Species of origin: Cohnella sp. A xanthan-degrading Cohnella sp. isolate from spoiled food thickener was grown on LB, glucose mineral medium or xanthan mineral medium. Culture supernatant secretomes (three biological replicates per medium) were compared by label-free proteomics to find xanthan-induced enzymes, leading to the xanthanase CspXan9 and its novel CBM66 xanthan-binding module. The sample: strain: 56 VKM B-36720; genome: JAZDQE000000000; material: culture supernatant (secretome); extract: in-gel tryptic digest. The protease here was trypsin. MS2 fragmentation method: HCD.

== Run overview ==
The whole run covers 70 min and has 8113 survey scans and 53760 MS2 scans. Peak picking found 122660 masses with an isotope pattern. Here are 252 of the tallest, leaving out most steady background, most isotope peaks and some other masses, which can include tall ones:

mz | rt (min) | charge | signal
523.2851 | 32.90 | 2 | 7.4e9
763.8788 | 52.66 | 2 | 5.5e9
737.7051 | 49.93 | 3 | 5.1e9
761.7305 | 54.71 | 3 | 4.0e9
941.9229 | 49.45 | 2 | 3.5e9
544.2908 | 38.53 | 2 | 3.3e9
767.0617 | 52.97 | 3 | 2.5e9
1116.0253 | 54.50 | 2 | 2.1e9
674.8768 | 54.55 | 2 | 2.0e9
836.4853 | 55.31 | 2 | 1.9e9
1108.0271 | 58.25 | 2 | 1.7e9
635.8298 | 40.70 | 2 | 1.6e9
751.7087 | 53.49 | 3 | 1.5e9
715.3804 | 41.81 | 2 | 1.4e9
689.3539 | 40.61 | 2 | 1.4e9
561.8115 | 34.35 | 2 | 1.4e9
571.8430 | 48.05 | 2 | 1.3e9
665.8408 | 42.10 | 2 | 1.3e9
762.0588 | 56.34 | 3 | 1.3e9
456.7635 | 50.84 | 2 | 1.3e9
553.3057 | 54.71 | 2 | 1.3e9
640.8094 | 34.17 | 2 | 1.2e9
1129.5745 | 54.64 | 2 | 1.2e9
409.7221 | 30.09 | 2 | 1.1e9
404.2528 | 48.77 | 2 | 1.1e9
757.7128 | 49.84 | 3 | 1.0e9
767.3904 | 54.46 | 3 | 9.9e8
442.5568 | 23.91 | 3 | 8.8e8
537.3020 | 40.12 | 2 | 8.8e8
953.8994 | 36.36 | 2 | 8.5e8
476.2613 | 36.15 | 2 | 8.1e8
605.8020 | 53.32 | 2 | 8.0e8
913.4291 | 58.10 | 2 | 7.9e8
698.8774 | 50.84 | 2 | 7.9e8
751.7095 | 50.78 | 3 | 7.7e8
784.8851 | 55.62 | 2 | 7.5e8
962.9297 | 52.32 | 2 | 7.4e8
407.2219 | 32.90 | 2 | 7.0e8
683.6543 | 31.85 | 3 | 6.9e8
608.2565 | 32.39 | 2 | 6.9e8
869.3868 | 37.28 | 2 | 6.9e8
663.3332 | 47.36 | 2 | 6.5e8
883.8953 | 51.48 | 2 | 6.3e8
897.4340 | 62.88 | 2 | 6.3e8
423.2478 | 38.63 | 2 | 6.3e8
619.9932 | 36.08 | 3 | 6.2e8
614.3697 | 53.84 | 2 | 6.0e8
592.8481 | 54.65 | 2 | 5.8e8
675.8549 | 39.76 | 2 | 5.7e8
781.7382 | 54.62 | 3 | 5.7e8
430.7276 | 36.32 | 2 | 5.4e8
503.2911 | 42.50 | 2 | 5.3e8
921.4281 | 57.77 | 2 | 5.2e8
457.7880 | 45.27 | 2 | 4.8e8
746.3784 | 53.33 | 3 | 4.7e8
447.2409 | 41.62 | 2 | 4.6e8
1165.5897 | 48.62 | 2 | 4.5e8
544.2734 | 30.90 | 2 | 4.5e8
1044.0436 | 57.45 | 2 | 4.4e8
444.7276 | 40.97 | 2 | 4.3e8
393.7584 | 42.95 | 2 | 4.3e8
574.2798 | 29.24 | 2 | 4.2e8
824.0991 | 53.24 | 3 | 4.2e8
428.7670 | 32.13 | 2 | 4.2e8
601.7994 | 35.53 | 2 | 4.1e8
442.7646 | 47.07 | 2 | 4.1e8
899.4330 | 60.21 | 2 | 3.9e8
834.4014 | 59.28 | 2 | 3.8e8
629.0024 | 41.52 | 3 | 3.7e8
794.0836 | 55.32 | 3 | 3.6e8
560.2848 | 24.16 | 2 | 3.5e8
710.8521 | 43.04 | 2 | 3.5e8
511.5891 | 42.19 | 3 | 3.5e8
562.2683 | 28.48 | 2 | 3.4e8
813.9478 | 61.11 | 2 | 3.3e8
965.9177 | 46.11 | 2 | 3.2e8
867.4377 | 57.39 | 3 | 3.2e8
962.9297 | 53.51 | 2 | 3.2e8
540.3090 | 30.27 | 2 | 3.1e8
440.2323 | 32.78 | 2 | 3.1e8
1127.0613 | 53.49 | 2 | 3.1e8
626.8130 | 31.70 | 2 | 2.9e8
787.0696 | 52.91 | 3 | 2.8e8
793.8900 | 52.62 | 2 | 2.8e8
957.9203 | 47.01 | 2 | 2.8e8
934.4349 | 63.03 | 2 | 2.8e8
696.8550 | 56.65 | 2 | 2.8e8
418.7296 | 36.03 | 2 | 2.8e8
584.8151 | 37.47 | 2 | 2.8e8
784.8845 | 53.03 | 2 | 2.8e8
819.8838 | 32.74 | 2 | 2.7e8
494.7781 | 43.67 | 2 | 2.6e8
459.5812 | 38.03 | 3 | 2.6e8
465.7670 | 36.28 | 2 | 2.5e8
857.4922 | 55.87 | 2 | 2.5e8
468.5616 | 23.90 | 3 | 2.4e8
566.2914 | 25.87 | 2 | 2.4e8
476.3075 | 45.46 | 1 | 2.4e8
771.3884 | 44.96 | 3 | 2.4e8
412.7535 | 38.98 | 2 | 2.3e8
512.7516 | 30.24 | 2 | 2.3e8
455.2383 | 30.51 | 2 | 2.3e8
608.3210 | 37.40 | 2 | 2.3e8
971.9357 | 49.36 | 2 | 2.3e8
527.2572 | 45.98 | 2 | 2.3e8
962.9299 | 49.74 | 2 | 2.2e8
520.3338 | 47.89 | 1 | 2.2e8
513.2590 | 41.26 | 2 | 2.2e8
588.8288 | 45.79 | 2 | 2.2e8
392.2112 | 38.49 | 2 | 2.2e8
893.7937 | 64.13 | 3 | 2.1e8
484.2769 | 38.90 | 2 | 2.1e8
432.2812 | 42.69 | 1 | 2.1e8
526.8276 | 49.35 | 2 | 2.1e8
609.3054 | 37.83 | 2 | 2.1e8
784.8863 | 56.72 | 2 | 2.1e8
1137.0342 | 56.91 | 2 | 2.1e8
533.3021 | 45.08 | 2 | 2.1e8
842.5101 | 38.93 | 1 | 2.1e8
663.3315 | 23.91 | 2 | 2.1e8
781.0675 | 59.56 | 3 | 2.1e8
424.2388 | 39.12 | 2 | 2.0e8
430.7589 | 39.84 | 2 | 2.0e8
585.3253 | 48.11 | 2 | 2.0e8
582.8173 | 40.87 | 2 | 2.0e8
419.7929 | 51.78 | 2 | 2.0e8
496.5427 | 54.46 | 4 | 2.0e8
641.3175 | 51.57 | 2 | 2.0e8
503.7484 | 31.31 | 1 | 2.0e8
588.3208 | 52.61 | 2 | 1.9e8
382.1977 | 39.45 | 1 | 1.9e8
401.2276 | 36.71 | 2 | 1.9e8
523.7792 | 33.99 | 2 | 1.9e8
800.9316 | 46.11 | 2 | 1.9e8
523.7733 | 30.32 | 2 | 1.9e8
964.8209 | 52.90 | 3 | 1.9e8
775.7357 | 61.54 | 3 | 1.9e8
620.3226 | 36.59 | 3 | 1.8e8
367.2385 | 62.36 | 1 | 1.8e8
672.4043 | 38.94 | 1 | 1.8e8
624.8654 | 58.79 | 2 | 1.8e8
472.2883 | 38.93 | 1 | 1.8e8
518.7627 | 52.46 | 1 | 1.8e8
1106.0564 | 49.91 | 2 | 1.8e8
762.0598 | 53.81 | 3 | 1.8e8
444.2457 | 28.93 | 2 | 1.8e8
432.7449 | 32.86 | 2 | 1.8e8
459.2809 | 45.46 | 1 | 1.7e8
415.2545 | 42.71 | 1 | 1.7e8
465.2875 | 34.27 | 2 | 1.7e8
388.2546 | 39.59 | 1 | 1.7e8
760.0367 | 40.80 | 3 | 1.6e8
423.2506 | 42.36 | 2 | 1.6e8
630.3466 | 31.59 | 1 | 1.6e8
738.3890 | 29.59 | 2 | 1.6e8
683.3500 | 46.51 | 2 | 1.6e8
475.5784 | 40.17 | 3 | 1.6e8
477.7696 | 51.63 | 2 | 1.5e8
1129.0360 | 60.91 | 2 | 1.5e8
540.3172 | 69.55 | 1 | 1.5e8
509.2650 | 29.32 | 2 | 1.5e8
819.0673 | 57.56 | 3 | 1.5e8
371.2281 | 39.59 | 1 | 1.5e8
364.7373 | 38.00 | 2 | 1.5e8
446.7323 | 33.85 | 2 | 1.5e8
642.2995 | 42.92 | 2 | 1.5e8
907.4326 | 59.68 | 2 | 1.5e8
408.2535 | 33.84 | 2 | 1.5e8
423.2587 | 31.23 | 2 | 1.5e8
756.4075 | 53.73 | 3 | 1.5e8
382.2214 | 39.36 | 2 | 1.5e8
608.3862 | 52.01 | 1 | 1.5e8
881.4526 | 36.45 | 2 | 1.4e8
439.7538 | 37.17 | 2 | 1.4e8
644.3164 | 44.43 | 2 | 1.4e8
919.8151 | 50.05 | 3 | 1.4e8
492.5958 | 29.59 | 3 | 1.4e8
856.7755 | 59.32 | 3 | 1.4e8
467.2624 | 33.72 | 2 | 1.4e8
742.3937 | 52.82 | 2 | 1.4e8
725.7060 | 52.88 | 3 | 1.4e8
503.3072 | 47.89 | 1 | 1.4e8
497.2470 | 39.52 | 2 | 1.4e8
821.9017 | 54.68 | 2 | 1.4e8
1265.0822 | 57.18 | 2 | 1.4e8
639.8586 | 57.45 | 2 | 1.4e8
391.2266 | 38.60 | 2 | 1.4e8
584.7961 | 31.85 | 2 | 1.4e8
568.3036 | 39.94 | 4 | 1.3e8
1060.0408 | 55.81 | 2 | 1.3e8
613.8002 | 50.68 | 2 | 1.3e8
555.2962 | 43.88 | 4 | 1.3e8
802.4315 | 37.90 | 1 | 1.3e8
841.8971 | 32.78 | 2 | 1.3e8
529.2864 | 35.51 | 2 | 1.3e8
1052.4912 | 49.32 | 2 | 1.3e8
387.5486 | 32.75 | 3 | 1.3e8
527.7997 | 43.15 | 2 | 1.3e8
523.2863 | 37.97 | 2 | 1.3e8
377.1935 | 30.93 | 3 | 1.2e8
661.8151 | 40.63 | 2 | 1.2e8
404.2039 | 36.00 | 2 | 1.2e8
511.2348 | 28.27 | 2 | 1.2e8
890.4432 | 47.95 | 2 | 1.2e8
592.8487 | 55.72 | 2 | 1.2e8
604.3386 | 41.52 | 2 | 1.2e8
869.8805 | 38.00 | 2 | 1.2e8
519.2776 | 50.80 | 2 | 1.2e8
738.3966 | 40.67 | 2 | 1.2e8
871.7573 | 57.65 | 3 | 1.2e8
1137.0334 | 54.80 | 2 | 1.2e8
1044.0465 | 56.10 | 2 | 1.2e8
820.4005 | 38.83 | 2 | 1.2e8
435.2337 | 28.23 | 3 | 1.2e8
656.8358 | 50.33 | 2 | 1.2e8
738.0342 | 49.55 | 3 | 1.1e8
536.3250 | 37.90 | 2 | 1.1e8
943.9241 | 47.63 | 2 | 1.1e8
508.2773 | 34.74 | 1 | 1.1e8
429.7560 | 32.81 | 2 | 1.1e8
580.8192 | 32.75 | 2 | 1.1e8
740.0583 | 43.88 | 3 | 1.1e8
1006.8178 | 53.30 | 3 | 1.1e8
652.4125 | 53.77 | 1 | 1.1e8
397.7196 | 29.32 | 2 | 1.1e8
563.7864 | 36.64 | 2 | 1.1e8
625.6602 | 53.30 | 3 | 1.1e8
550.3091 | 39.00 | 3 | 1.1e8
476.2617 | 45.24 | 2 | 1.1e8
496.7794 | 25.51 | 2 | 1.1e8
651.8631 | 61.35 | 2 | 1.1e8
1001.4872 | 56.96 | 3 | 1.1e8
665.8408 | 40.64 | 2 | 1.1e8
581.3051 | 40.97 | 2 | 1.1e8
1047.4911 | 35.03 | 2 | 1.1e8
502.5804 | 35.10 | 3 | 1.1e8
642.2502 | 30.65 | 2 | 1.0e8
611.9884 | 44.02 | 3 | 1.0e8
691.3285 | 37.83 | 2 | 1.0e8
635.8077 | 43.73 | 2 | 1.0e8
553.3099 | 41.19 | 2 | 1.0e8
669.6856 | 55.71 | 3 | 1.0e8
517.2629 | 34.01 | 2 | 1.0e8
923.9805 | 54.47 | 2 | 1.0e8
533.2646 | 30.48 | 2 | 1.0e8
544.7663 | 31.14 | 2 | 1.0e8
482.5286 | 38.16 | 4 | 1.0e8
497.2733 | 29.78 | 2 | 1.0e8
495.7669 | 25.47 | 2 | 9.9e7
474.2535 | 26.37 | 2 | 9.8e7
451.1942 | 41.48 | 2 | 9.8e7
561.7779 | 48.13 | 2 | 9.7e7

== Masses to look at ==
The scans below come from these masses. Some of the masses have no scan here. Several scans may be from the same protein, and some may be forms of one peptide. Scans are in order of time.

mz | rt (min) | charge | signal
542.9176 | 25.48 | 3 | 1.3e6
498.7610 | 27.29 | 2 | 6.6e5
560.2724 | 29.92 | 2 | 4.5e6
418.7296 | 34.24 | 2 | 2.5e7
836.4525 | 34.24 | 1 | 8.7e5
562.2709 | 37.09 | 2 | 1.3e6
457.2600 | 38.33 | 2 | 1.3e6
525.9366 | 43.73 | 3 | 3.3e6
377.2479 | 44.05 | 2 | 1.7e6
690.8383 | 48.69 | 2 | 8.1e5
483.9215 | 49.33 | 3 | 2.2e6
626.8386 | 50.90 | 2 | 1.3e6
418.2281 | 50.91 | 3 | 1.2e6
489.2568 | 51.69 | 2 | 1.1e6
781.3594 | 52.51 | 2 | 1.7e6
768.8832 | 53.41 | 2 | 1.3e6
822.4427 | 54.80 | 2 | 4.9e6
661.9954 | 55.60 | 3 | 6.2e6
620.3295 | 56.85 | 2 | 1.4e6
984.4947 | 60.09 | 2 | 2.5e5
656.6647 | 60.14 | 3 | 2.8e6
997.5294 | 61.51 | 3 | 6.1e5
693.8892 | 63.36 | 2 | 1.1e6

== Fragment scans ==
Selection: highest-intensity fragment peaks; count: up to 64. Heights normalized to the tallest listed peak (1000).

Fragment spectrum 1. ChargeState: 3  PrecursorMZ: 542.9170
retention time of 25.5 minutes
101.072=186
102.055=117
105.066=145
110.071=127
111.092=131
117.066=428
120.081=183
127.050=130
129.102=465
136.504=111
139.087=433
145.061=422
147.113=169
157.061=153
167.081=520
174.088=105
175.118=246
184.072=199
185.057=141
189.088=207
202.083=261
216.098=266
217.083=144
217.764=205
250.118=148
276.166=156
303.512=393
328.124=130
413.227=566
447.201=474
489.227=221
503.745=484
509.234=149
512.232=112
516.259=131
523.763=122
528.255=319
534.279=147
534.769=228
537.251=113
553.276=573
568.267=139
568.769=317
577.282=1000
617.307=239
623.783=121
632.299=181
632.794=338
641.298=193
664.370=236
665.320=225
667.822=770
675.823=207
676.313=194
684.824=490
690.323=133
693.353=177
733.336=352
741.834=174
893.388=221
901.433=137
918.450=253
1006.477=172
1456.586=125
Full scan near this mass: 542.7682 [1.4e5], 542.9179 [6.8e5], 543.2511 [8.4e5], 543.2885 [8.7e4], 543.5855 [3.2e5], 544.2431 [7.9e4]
Peak labels:
y1: 175.118
y2: 276.166
y3: 413.227
y4: 528.255
y5: 665.320
y7: 893.388
y7 2+: 447.201
y8: 1006.477
y8 2+: 503.745
y9 2+: 577.282
y10 2+: 641.298
y11 2+: 684.824
y12 2+: 741.834
b2: 145.061
y9-H2O 2+: 568.267
y9-NH3 2+: 568.769
y10-H2O 2+: 632.299
y10-NH3 2+: 632.794
y11-H2O 2+: 675.823
y11-NH3 2+: 676.313
y12-NH3 2+: 733.336
b2-H2O: 127.050
b4-H2O: 328.124
a2: 117.066
precursor-NH3 3+: 537.251
int SN-CO: 174.088
int SN-H2O: 184.072
int SN: 202.083
int SQ: 216.098
imm. Q: 101.072
imm. H: 110.071
imm. F: 120.081
Possible identities:
1. GSNSQFLNNHDHTR (firm)
From: Alpha-glucosidase (KB449_10505, A0ABT6TEX4, Cohnella hashimotonis)

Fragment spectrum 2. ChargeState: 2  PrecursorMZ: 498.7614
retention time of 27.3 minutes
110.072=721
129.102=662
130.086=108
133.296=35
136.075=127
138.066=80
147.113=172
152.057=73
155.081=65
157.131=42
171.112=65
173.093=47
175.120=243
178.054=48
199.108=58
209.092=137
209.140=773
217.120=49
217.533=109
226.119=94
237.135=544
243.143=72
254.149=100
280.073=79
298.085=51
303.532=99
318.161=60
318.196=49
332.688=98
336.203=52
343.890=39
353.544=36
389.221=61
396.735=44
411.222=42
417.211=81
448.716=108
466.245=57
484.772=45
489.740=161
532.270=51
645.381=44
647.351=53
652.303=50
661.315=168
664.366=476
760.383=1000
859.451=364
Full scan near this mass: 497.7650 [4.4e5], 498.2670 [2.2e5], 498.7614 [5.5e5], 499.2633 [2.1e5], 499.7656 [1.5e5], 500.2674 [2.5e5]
Peak labels:
y1: 175.120
y4: 532.270
y5: 661.315
y6: 760.383
y7: 859.451
b2: 237.135
b3: 336.203
b3-H2O: 318.196
a2: 209.140
imm. H: 110.072
Possible identities:
1. HVVEEIDR (firm)
From: Galactokinase (galK, A0ABT6TLG4, Cohnella hashimotonis)

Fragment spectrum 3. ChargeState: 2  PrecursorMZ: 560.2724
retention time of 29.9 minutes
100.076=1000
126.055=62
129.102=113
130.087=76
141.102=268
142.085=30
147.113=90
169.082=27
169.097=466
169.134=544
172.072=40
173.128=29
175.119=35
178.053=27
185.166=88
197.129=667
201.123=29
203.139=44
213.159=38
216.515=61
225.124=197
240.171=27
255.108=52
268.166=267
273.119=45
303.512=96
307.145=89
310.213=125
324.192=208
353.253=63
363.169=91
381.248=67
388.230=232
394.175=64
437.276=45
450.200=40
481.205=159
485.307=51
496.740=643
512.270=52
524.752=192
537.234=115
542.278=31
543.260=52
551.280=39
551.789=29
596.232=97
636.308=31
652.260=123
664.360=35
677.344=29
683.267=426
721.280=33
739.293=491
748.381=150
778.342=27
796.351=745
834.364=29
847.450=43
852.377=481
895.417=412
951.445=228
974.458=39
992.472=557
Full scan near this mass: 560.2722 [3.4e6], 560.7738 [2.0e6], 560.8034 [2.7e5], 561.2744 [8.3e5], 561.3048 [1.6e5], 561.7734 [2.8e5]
Peak labels: no ion series assigned
Possible identities: unassigned

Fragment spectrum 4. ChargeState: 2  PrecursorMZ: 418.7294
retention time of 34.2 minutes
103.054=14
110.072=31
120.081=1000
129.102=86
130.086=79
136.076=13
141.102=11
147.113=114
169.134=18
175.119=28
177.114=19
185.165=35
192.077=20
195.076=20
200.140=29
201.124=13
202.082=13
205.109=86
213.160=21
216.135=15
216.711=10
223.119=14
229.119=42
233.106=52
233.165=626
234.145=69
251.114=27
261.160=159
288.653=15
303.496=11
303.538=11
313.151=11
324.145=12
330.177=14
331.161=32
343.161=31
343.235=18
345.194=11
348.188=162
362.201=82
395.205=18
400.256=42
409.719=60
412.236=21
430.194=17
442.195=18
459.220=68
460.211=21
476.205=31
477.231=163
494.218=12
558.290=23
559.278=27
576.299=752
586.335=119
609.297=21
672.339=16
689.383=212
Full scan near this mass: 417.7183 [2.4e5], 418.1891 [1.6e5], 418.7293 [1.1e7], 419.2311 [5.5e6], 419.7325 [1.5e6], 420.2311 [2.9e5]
Peak labels:
y1: 147.113
y2: 234.145
y3: 348.188
y4: 477.231
y5: 576.299
y5 2+: 288.653
y6: 689.383
y6 2+: 345.194
b2: 261.160
y1-H2O: 129.102
y1-NH3: 130.086
y2-H2O: 216.135
y3-H2O: 330.177
y3-NH3: 331.161
y4-H2O: 459.220
y5-H2O: 558.290
y5-NH3: 559.278
b6-H2O: 672.339
a2: 233.165
int LV-CO: 185.165
int VE-CO: 201.124
int NS: 202.082
int LV: 213.160
int VE: 229.119
int VEN: 343.161
int VENS: 430.194
imm. F: 120.081
Possible identities:
1. FLVENSK (firm)
From: Trigger factor (tig, A0A3D9KMG3, Cohnella phaseoli)

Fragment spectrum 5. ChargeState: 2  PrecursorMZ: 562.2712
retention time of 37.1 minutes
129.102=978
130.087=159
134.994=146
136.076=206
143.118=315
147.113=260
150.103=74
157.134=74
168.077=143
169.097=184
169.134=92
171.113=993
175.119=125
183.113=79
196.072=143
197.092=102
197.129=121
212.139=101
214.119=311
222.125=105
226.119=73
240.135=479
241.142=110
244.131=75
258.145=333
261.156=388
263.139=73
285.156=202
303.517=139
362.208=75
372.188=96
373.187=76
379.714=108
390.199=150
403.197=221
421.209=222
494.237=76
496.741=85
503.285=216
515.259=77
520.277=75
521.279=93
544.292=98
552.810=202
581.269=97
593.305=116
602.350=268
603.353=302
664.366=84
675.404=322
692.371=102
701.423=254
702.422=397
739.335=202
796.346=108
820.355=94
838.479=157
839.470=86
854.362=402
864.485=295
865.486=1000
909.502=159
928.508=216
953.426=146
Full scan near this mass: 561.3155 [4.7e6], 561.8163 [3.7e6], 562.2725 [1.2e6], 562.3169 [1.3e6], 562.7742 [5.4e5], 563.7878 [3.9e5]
Peak labels:
y1: 175.119
y4: 581.269
y6: 739.335
y7: 854.362
y8: 953.426
b2: 171.113
a2: 143.118
imm. Y: 136.076
Possible identities:
1. GLVDSAYNER (firm)
From: Galactokinase (galK, A0ABT6TLG4, Cohnella hashimotonis)

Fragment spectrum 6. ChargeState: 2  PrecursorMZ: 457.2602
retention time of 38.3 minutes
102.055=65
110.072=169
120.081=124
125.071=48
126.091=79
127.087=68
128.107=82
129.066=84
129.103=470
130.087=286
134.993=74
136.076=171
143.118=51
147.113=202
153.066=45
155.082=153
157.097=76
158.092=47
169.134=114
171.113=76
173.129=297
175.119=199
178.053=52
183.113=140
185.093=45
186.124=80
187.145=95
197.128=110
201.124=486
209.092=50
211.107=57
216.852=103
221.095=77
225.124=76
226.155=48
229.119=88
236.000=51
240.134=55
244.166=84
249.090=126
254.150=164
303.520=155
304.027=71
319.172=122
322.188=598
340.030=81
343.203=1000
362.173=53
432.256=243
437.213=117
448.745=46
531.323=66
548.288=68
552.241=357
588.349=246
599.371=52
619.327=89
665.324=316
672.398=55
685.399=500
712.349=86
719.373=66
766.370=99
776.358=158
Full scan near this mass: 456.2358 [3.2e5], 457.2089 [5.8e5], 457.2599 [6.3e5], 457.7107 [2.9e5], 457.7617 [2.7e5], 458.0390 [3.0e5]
Peak labels:
y1: 175.119
y3: 319.172
y4: 432.256
y5: 531.323
y6: 588.349
y7: 685.399
y7 2+: 343.203
b2: 229.119
y1-NH3: 158.092
b2-H2O: 211.107
a1: 102.055
a2: 201.124
precursor-NH3 2+: 448.745
int VPG: 254.150
Possible identities:
1. EVPGVLGSR (good)
From: Galactokinase (galK, A0ABT6TLG4, Cohnella hashimotonis)

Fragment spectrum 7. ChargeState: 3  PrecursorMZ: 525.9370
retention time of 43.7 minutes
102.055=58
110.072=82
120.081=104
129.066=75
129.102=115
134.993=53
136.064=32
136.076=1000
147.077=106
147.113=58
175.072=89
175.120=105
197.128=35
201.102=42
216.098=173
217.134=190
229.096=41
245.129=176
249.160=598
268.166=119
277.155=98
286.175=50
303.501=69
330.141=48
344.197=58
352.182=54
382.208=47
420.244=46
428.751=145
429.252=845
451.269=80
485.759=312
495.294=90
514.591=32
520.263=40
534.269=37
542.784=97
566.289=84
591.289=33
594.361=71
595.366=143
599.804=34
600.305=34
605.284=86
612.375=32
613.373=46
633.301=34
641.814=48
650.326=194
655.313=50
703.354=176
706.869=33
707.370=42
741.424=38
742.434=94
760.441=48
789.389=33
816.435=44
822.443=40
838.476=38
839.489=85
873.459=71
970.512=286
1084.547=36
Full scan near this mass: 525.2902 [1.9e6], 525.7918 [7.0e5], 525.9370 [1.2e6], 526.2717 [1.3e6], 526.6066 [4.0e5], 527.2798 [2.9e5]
Peak labels:
y1: 175.120
y3: 451.269
y4: 566.289
y5 2+: 352.182
y6: 816.435
y8: 970.512
y8 2+: 485.759
y9: 1084.547
y9 2+: 542.784
y10 2+: 599.804
y11 2+: 650.326
y12 2+: 706.869
b2: 277.155
b6: 703.354
b8: 873.459
y9-NH3 2+: 534.269
y10-NH3 2+: 591.289
y11-NH3 2+: 641.814
a2: 249.160
precursor-NH3 3+: 520.263
int TN: 216.098
int NN: 229.096
int PGL: 268.166
int TNN: 330.141
int NPGL: 382.208
imm. H: 110.072
imm. Y: 136.076
y10 2+ isotope: 600.305
y12 2+ isotope: 707.370
Possible identities:
1. YLTNNPGLHDYLR (firm)
From: Alpha-glucosidase (KB449_10505, A0ABT6TEX4, Cohnella hashimotonis)

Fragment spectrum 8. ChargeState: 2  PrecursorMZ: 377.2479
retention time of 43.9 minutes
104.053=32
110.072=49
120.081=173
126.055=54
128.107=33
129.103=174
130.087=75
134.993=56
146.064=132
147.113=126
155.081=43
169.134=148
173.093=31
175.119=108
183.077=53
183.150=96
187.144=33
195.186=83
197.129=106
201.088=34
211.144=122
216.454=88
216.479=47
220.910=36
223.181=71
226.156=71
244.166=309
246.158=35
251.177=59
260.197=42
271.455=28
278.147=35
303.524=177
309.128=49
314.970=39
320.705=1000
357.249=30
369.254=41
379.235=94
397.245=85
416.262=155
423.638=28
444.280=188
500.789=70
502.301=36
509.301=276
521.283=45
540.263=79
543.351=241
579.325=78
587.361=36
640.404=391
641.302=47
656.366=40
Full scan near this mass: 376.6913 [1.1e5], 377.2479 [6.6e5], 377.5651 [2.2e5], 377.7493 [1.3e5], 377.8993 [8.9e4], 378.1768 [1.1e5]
Peak labels:
y1: 147.113
y2: 244.166
y3: 357.249
y4: 444.280
y5: 543.351
y6: 640.404
y6 2+: 320.705
b2: 211.144
b4: 397.245
y1-H2O: 129.103
y1-NH3: 130.087
y2-H2O: 226.156
b4-H2O: 379.235
a2: 183.150
int PV-CO: 169.134
int PV: 197.129
Possible identities:
1. LPVSLPK (firm)
From: Pitrilysin family protein (KB449_14310, A0ABT6TH27, Cohnella hashimotonis)

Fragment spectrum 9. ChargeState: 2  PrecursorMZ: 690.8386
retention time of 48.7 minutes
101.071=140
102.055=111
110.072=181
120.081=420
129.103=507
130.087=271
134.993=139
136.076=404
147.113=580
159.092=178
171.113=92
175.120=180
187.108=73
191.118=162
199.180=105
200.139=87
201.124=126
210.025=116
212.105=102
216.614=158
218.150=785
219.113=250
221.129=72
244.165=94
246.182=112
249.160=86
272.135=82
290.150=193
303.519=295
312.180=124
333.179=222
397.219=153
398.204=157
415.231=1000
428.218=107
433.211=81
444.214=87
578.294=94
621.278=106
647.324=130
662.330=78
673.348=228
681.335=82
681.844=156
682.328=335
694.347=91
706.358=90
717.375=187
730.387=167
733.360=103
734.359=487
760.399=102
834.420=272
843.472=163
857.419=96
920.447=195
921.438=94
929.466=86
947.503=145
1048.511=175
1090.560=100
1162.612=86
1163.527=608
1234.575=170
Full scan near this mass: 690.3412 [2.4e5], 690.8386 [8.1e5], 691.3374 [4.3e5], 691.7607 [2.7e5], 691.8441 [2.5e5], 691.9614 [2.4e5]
Peak labels:
y1: 147.113
y2: 218.150
y3: 333.179
y5: 647.324
y6: 760.399
b2: 272.135
b4: 621.278
b5: 734.359
b6: 920.447
b7: 1048.511
b8: 1163.527
b9: 1234.575
y1-H2O: 129.103
y1-NH3: 130.087
y2-H2O: 200.139
y2-NH3: 201.124
y4-NH3: 444.214
precursor-H2O 2+: 681.844
precursor-NH3 2+: 682.328
imm. Q: 101.071
imm. Y: 136.076
imm. W: 159.092
Possible identities:
1. RDWYIWQDAK (firm)
From: Alpha-glucosidase (KB449_10505, A0ABT6TEX4, Cohnella hashimotonis)

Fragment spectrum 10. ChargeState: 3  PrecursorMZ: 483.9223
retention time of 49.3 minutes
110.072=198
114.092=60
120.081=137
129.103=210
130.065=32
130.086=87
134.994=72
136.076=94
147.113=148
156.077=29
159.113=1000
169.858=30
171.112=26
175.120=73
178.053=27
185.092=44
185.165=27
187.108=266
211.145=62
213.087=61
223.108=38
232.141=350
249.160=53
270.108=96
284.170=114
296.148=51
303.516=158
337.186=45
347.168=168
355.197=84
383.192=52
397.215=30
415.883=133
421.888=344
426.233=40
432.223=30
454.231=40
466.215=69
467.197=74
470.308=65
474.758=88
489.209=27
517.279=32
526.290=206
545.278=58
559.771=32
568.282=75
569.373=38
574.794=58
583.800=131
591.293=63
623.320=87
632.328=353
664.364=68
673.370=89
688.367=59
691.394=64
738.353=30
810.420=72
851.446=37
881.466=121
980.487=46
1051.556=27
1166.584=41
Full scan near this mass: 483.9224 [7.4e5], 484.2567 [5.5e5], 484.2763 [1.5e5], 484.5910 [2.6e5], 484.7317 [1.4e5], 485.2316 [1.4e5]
Peak labels:
y1: 147.113
y2: 284.170
y4: 526.290
y5: 673.370
y5 2+: 337.186
y6: 810.420
y7: 881.466
y9: 1051.556
y11 2+: 632.328
y11 3+: 421.888
b2: 187.108
b11: 1166.584
b11 2+: 583.800
y1-H2O: 129.103
y1-NH3: 130.086
y7-H2O 2+: 432.223
y9-H2O 2+: 517.279
y11-H2O 2+: 623.320
b11-H2O 2+: 574.794
a2: 159.113
int GI: 171.112
int PD-CO: 185.092
int PD: 213.087
int PDG: 270.108
int PDGI: 383.192
int PDGIA: 454.231
int PDGIAH: 591.293
imm. H: 110.072
imm. F: 120.081
Possible identities:
1. SVPDGIAHFLEHK (firm)
From: Pitrilysin family protein (KB449_14310, A0ABT6TH27, Cohnella hashimotonis)

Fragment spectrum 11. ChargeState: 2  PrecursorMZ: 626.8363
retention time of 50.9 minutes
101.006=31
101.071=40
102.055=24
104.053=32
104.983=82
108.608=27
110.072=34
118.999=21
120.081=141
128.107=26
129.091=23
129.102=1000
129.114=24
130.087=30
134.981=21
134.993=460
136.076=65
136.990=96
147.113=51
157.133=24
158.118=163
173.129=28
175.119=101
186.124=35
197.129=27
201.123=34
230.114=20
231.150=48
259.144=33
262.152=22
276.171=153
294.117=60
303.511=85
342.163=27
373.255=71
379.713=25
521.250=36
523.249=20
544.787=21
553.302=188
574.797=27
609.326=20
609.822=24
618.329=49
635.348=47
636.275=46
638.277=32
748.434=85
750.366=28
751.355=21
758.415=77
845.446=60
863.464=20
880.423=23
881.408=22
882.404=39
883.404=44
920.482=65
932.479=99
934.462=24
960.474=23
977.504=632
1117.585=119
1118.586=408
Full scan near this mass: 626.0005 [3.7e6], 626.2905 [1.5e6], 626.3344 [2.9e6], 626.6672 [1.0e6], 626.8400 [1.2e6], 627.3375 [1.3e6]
Peak labels:
y1: 175.119
y3: 373.255
y5: 635.348
y6: 748.434
y7: 863.464
y8: 920.482
y9: 977.504
y10 2+: 553.302
b2: 276.171
b6: 618.329
b8: 880.423
y7-H2O: 845.446
y9-NH3: 960.474
y10-NH3 2+: 544.787
b2-NH3: 259.144
imm. F: 120.081
imm. R: 129.114
Possible identities:
1. FKGGDLFDVVR (firm)
From: Pitrilysin family protein (KB449_14310, A0ABT6TH27, Cohnella hashimotonis)

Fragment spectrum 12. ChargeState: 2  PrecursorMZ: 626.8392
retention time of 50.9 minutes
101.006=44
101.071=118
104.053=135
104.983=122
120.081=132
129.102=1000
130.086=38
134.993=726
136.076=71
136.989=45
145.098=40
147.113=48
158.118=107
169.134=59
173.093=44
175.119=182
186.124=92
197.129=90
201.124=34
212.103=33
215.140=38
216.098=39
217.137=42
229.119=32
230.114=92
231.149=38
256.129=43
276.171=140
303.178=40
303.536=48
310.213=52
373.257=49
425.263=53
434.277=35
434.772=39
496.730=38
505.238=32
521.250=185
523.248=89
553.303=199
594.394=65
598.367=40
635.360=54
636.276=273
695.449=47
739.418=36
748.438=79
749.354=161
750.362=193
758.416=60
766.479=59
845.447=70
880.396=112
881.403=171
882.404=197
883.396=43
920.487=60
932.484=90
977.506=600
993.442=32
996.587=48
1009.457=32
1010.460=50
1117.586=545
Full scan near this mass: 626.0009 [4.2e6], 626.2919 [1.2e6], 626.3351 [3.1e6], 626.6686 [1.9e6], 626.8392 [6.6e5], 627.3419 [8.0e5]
The same precursor as scan 11 and at about the same time. Shared peaks include scan 11's b2, y1, y3, y5, y6, y8, y9 and y10 2+.
Peak labels:
y1: 175.119
y3: 373.257
y5: 635.360
y6: 748.438
y8: 920.487
y9: 977.506
y10 2+: 553.303
b2: 276.171
b5: 505.238
y7-H2O: 845.447
imm. F: 120.081
Possible identities:
1. FKGGDLFDVVR (firm)
From: Pitrilysin family protein (KB449_14310, A0ABT6TH27, Cohnella hashimotonis)
Another precursor seems to contribute: VGKPVITATQMLDSMQR/3 at m/z 625.67, with y2 303.178, y4 521.250, y5 636.276, b7 695.449, b8 766.479

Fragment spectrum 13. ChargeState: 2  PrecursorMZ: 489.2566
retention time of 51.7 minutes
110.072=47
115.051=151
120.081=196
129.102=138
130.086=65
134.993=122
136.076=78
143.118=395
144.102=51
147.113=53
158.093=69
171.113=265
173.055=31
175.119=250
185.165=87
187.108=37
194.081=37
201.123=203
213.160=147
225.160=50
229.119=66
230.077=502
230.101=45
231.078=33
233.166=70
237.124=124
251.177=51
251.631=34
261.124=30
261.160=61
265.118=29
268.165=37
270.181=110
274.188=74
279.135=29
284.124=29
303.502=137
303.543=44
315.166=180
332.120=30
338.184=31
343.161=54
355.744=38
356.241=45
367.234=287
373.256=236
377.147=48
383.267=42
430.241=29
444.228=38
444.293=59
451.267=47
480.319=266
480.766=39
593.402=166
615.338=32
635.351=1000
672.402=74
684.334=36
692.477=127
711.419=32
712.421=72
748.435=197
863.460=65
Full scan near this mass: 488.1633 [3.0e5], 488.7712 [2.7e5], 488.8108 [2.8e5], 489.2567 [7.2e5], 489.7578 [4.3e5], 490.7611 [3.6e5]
Compared with scan 11, this peptide measures about 275.16 Da lighter. Shared peaks include that scan's y1, y3, y5, y6 and y7. Moved by the same mass: scan 11's b6 to 343.161 (b4 here).
Peak labels:
y1: 175.119
y2: 274.188
y3: 373.256
y5: 635.351
y6: 748.435
y7: 863.460
b2: 115.051
b3: 230.077
b4: 343.161
y1-NH3: 158.093
a4: 315.166
imm. F: 120.081
Possible identities:
1. GGDLFDVVR (firm)
From: Pitrilysin family protein (KB449_14310, A0ABT6TH27, Cohnella hashimotonis)

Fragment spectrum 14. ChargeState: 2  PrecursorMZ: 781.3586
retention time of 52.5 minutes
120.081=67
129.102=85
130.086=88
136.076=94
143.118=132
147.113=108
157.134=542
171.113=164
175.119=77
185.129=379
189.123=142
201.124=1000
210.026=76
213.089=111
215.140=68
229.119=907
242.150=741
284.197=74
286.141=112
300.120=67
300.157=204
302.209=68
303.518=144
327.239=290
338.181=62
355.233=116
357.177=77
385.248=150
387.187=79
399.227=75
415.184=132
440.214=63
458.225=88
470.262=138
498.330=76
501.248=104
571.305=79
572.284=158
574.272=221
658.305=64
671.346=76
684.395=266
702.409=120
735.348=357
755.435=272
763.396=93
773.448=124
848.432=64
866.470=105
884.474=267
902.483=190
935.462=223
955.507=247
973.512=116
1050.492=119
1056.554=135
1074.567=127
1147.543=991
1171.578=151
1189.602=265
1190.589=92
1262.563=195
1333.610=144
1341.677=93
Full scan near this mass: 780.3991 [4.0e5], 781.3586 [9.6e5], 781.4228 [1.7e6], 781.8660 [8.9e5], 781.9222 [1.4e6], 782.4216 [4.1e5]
Peak labels:
y1: 175.119
y2: 338.181
y3: 501.248
y4: 572.284
y5: 735.348
y6: 848.432
y7: 935.462
y8: 1050.492
y9: 1147.543
y9 2+: 574.272
y10: 1262.563
y11: 1333.610
b2: 229.119
b3: 300.157
b4: 415.184
y11-H2O 2+: 658.305
a2: 201.124
a4: 387.187
int LA-CO: 157.134
int LA: 185.129
int DP: 213.089
int PDS: 300.120
imm. Y: 136.076
Possible identities:
1. DLADPDSIYAYYR (good)
From: Alpha-glucosidase (KB449_10505, A0ABT6TEX4, Cohnella hashimotonis)

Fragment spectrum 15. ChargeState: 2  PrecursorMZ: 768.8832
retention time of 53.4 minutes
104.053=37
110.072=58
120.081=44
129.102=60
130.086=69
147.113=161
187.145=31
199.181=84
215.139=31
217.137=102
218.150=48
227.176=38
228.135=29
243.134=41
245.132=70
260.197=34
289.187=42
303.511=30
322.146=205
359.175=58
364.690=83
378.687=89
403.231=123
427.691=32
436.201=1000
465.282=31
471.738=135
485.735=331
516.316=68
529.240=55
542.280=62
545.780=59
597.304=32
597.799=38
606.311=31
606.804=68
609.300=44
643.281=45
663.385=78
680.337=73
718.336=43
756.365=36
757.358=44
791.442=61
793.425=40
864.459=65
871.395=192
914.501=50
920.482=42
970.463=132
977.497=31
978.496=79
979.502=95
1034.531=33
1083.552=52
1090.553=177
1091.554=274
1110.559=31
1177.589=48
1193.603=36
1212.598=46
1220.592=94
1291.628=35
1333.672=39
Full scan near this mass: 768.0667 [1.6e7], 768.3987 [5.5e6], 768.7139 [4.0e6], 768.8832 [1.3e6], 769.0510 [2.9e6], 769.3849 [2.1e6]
Peak labels:
y5: 609.300
y6: 680.337
y7: 793.425
y8: 864.459
y10: 1090.553
y10 2+: 545.780
y11: 1177.589
y12: 1291.628
b2: 245.132
b3: 359.175
a2: 217.137
imm. M: 104.053
imm. F: 120.081
y10 isotope: 1091.554
Possible identities:
1. MLNSPEAIAGEFTR isolated at M+1 (firm)
From: Pitrilysin family protein (KB449_14310, A0ABT6TH27, Cohnella hashimotonis)

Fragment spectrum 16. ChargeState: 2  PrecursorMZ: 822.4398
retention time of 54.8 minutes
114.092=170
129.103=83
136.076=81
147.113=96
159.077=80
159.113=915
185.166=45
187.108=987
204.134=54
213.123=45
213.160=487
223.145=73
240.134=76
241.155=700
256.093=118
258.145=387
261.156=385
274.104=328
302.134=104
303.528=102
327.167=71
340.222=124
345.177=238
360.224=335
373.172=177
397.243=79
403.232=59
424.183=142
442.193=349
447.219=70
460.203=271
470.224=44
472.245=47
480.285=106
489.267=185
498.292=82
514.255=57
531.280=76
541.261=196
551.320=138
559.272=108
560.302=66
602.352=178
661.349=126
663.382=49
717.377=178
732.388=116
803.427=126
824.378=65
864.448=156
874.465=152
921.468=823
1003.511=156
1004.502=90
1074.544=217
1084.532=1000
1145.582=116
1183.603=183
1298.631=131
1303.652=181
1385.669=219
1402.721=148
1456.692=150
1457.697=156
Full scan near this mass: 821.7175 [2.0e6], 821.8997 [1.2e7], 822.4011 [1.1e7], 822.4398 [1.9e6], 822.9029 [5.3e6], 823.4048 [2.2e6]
Peak labels: no ion series assigned
Possible identities: no confident match

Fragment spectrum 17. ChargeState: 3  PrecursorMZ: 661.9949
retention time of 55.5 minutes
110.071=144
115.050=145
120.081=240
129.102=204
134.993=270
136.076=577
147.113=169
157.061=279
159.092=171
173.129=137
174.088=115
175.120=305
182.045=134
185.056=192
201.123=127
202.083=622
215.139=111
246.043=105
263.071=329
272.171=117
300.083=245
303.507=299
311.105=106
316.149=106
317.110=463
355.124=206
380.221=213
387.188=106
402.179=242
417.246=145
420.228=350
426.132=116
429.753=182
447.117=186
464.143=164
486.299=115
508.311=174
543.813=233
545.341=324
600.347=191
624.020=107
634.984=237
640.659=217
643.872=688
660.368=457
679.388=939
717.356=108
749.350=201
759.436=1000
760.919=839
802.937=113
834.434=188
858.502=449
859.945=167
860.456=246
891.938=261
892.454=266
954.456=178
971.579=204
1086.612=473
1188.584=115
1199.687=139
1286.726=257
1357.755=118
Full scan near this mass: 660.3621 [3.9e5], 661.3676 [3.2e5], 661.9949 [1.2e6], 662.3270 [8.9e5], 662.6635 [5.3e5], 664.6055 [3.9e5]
Peak labels:
y1: 175.120
y3: 417.246
y4: 545.341
y5: 660.368
y6: 759.436
y6 2+: 380.221
y7: 858.502
y7 2+: 429.753
y8: 971.579
y8 2+: 486.299
y9: 1086.612
y9 2+: 543.813
y10: 1199.687
y10 2+: 600.347
y11: 1286.726
y11 2+: 643.872
y12: 1357.755
y12 2+: 679.388
y13 2+: 760.919
y14 2+: 834.434
y15 2+: 891.938
b2: 202.083
b3: 317.110
b4: 464.143
y15-CH4SO 2+: 859.945
b2-NH3: 185.056
b3-NH3: 300.083
b4-NH3: 447.117
a2: 174.088
precursor-CH4SO 3+: 640.659
int SI-CO: 173.129
int SI: 201.123
int DM[Oxidation]: 263.071
int M[Oxidation]Y: 311.105
int SID: 316.149
int ASID: 387.188
int DM[Oxidation]Y: 426.132
imm. Y: 136.076
Possible identities:
1. SNDM[Oxidation]YASIDLVVDKLER (firm)
From: Ribosome hibernation promoting factor (raiA, A0ABT6TU34, Cohnella hashimotonis)

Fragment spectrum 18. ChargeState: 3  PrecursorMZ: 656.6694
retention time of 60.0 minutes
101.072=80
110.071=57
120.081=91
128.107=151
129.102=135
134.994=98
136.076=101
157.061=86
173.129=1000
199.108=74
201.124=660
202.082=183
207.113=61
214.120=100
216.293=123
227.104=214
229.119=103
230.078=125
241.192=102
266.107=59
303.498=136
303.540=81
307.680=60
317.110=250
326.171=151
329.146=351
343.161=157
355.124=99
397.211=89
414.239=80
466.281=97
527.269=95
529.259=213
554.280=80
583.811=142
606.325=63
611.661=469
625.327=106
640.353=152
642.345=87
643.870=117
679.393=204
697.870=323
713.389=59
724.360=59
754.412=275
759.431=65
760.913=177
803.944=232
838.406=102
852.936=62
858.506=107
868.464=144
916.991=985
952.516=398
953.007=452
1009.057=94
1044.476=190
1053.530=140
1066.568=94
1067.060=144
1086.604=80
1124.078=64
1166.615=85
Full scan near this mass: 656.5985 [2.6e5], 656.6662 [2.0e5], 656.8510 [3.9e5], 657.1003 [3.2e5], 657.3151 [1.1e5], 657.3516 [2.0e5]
Against scan 17, this peptide measures about 15.98 Da lighter. The peaks in common include scan 17's b2, b3, y6, y7, y9, y11 2+, y12 2+ and y13 2+.
Peak labels:
y6: 759.431
y7: 858.506
y9: 1086.604
y11 2+: 643.870
y12 2+: 679.393
y13 2+: 760.913
b2: 202.082
b3: 317.110
y5-H2O: 642.345
imm. Y: 136.076
Possible identities:
1. SNDMYASIDLVVDKLER (good)
From: Ribosome hibernation promoting factor (raiA, A0ABT6TU34, Cohnella hashimotonis)

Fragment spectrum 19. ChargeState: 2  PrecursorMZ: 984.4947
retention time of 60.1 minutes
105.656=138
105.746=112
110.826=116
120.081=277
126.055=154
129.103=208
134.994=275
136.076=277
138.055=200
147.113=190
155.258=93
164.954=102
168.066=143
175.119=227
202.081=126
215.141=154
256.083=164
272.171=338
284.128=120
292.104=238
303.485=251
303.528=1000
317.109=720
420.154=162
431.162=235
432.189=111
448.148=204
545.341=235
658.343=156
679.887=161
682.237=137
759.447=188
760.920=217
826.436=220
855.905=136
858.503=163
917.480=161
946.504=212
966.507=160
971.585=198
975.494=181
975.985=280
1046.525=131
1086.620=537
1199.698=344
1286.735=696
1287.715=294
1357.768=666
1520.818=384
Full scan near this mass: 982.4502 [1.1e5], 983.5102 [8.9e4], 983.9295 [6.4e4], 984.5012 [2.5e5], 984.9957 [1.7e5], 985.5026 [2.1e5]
Same neutral mass as scan 18, in a different charge state and at about the same time. Shared peaks include scan 18's b2, b3, y6, y7, y9 and y13 2+.
Peak labels:
y1: 175.119
y4: 545.341
y6: 759.447
y7: 858.503
y8: 971.585
y9: 1086.620
y10: 1199.698
y11: 1286.735
y12: 1357.768
y13: 1520.818
y13 2+: 760.920
y14 2+: 826.436
b2: 202.081
b3: 317.109
b4: 448.148
b6: 682.237
a4: 420.154
precursor-H2O 2+: 975.494
precursor-NH3 2+: 975.985
imm. Y: 136.076
Possible identities:
1. SNDMYASIDLVVDKLER (firm)
From: Ribosome hibernation promoting factor (raiA, A0ABT6TU34, Cohnella hashimotonis)

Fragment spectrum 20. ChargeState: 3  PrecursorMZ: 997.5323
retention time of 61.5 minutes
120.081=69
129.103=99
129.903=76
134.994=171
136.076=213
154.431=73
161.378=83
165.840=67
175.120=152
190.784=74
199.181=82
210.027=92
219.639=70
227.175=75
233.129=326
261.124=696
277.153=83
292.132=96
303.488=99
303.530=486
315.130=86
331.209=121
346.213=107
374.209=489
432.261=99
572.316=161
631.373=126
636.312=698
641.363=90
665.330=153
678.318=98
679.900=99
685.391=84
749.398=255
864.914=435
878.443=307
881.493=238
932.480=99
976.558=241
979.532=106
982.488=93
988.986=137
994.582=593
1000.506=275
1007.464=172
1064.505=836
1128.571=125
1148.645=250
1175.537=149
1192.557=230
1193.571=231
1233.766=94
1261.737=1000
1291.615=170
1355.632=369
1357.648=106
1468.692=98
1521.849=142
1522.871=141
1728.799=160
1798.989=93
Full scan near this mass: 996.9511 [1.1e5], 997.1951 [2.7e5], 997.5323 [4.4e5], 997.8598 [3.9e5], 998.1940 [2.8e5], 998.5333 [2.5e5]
Peak labels:
y1: 175.120
y3: 331.209
y4: 432.261
y6: 636.312
y7: 749.398
y8: 878.443
y10: 1064.505
y11: 1192.557
y12: 1355.632
y12 2+: 678.318
y13: 1468.692
y15: 1728.799
y15 2+: 864.914
b2: 227.175
b8: 881.493
b9: 994.582
b11: 1148.645
b12: 1261.737
b12 2+: 631.373
b13 2+: 679.900
b14: 1521.849
y6-CH4SO: 572.316
y10-CH4SO: 1000.506
y11-CH4SO: 1128.571
y11-NH3: 1175.537
b9-H2O: 976.558
a2: 199.181
int PY-CO: 233.129
int PY: 261.124
int YI: 277.153
int YQ: 292.132
int QGE: 315.130
int IPY: 374.209
int PGIPYI: 641.363
int PYIYQ: 665.330
imm. Y: 136.076
y11 isotope: 1193.571
Possible identities:
1. LLATMLHTLPGIPYIYQGEEIGM[Oxidation]TGVR isolated at M+1 (firm)
From: Alpha-glucosidase (KB449_10505, A0ABT6TEX4, Cohnella hashimotonis)

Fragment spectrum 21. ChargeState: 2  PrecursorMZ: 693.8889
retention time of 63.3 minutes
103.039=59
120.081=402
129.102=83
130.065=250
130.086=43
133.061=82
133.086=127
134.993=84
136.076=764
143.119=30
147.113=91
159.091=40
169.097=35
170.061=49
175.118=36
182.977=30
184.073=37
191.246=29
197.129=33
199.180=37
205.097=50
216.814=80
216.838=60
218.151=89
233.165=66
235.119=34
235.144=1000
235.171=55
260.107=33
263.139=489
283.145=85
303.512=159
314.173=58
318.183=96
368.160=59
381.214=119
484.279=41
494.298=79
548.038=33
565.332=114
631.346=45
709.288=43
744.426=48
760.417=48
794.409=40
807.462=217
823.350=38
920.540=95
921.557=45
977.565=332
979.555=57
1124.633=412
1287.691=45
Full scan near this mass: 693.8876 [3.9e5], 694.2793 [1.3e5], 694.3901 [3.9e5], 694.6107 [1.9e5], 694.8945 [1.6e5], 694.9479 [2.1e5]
Peak labels:
y1: 147.113
y2: 218.151
y3: 381.214
y4: 494.298
y5: 565.332
y7: 807.462
y8: 920.540
y9: 977.565
y10: 1124.633
y11: 1287.691
b2: 263.139
y1-H2O: 129.102
y1-NH3: 130.086
a2: 235.144
int FG: 205.097
int IEA: 314.173
int FGL: 318.183
int YFG: 368.160
imm. F: 120.081
imm. Y: 136.076
Possible identities:
1. VYFGLIEALYAK (firm)
From: Pitrilysin family protein (KB449_14310, A0ABT6TH27, Cohnella hashimotonis)

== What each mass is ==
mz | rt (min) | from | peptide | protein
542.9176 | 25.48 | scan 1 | GSNSQFLNNHDHTR | Alpha-glucosidase (A0ABT6TEX4)
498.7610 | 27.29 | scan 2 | HVVEEIDR | galK
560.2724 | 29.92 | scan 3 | unlabelled | -
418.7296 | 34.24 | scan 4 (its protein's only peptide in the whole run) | FLVENSK | tig (rests on one peptide)
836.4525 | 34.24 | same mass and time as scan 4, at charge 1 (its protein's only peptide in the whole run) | FLVENSK | tig (rests on one peptide)
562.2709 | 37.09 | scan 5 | GLVDSAYNER | galK
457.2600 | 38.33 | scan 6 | EVPGVLGSR | galK
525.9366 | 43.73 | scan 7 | YLTNNPGLHDYLR | Alpha-glucosidase (A0ABT6TEX4)
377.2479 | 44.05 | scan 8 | LPVSLPK | Pitrilysin family protein (A0ABT6TH27)
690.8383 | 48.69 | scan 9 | RDWYIWQDAK | Alpha-glucosidase (A0ABT6TEX4)
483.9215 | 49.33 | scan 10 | SVPDGIAHFLEHK | Pitrilysin family protein (A0ABT6TH27)
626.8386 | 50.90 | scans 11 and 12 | FKGGDLFDVVR | Pitrilysin family protein (A0ABT6TH27)
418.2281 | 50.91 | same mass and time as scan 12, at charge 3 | FKGGDLFDVVR | Pitrilysin family protein (A0ABT6TH27)
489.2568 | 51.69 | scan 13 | GGDLFDVVR | Pitrilysin family protein (A0ABT6TH27)
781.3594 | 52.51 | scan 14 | DLADPDSIYAYYR | Alpha-glucosidase (A0ABT6TEX4)
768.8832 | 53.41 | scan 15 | MLNSPEAIAGEFTR isolated at M+1 | Pitrilysin family protein (A0ABT6TH27)
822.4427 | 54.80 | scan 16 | unlabelled | -
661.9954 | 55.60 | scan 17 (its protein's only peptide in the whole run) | SNDM[Oxidation]YASIDLVVDKLER | raiA (rests on one peptide)
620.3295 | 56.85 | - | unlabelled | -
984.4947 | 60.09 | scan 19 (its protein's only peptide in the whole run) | SNDMYASIDLVVDKLER | raiA (rests on one peptide)
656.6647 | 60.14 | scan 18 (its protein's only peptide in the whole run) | SNDMYASIDLVVDKLER | raiA (rests on one peptide)
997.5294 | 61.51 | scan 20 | LLATMLHTLPGIPYIYQGEEIGM[Oxidation]TGVR isolated at M+1 | Alpha-glucosidase (A0ABT6TEX4)
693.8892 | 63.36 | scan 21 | VYFGLIEALYAK | Pitrilysin family protein (A0ABT6TH27)

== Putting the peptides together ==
- Scans 1, 7, 9, 14 and 20: 5 peptides of Alpha-glucosidase (KB449_10505, A0ABT6TEX4, Cohnella hashimotonis). These scans cover residues 123-132, 221-233, 305-318, 336-362 and 438-450 of its 547 residues.
- Scans 2, 5 and 6: 3 peptides of Galactokinase (galK, A0ABT6TLG4, Cohnella hashimotonis). These scans cover residues 219-228, 275-282 and 329-337 of its 393 residues.
- Scans 8, 10, 11, 12, 13, 15 and 21: 6 peptides of Pitrilysin family protein (KB449_14310, A0ABT6TH27, Cohnella hashimotonis). These scans cover residues 59-71, 153-164, 251-257, 369-382 and 385-395 of its 428 residues.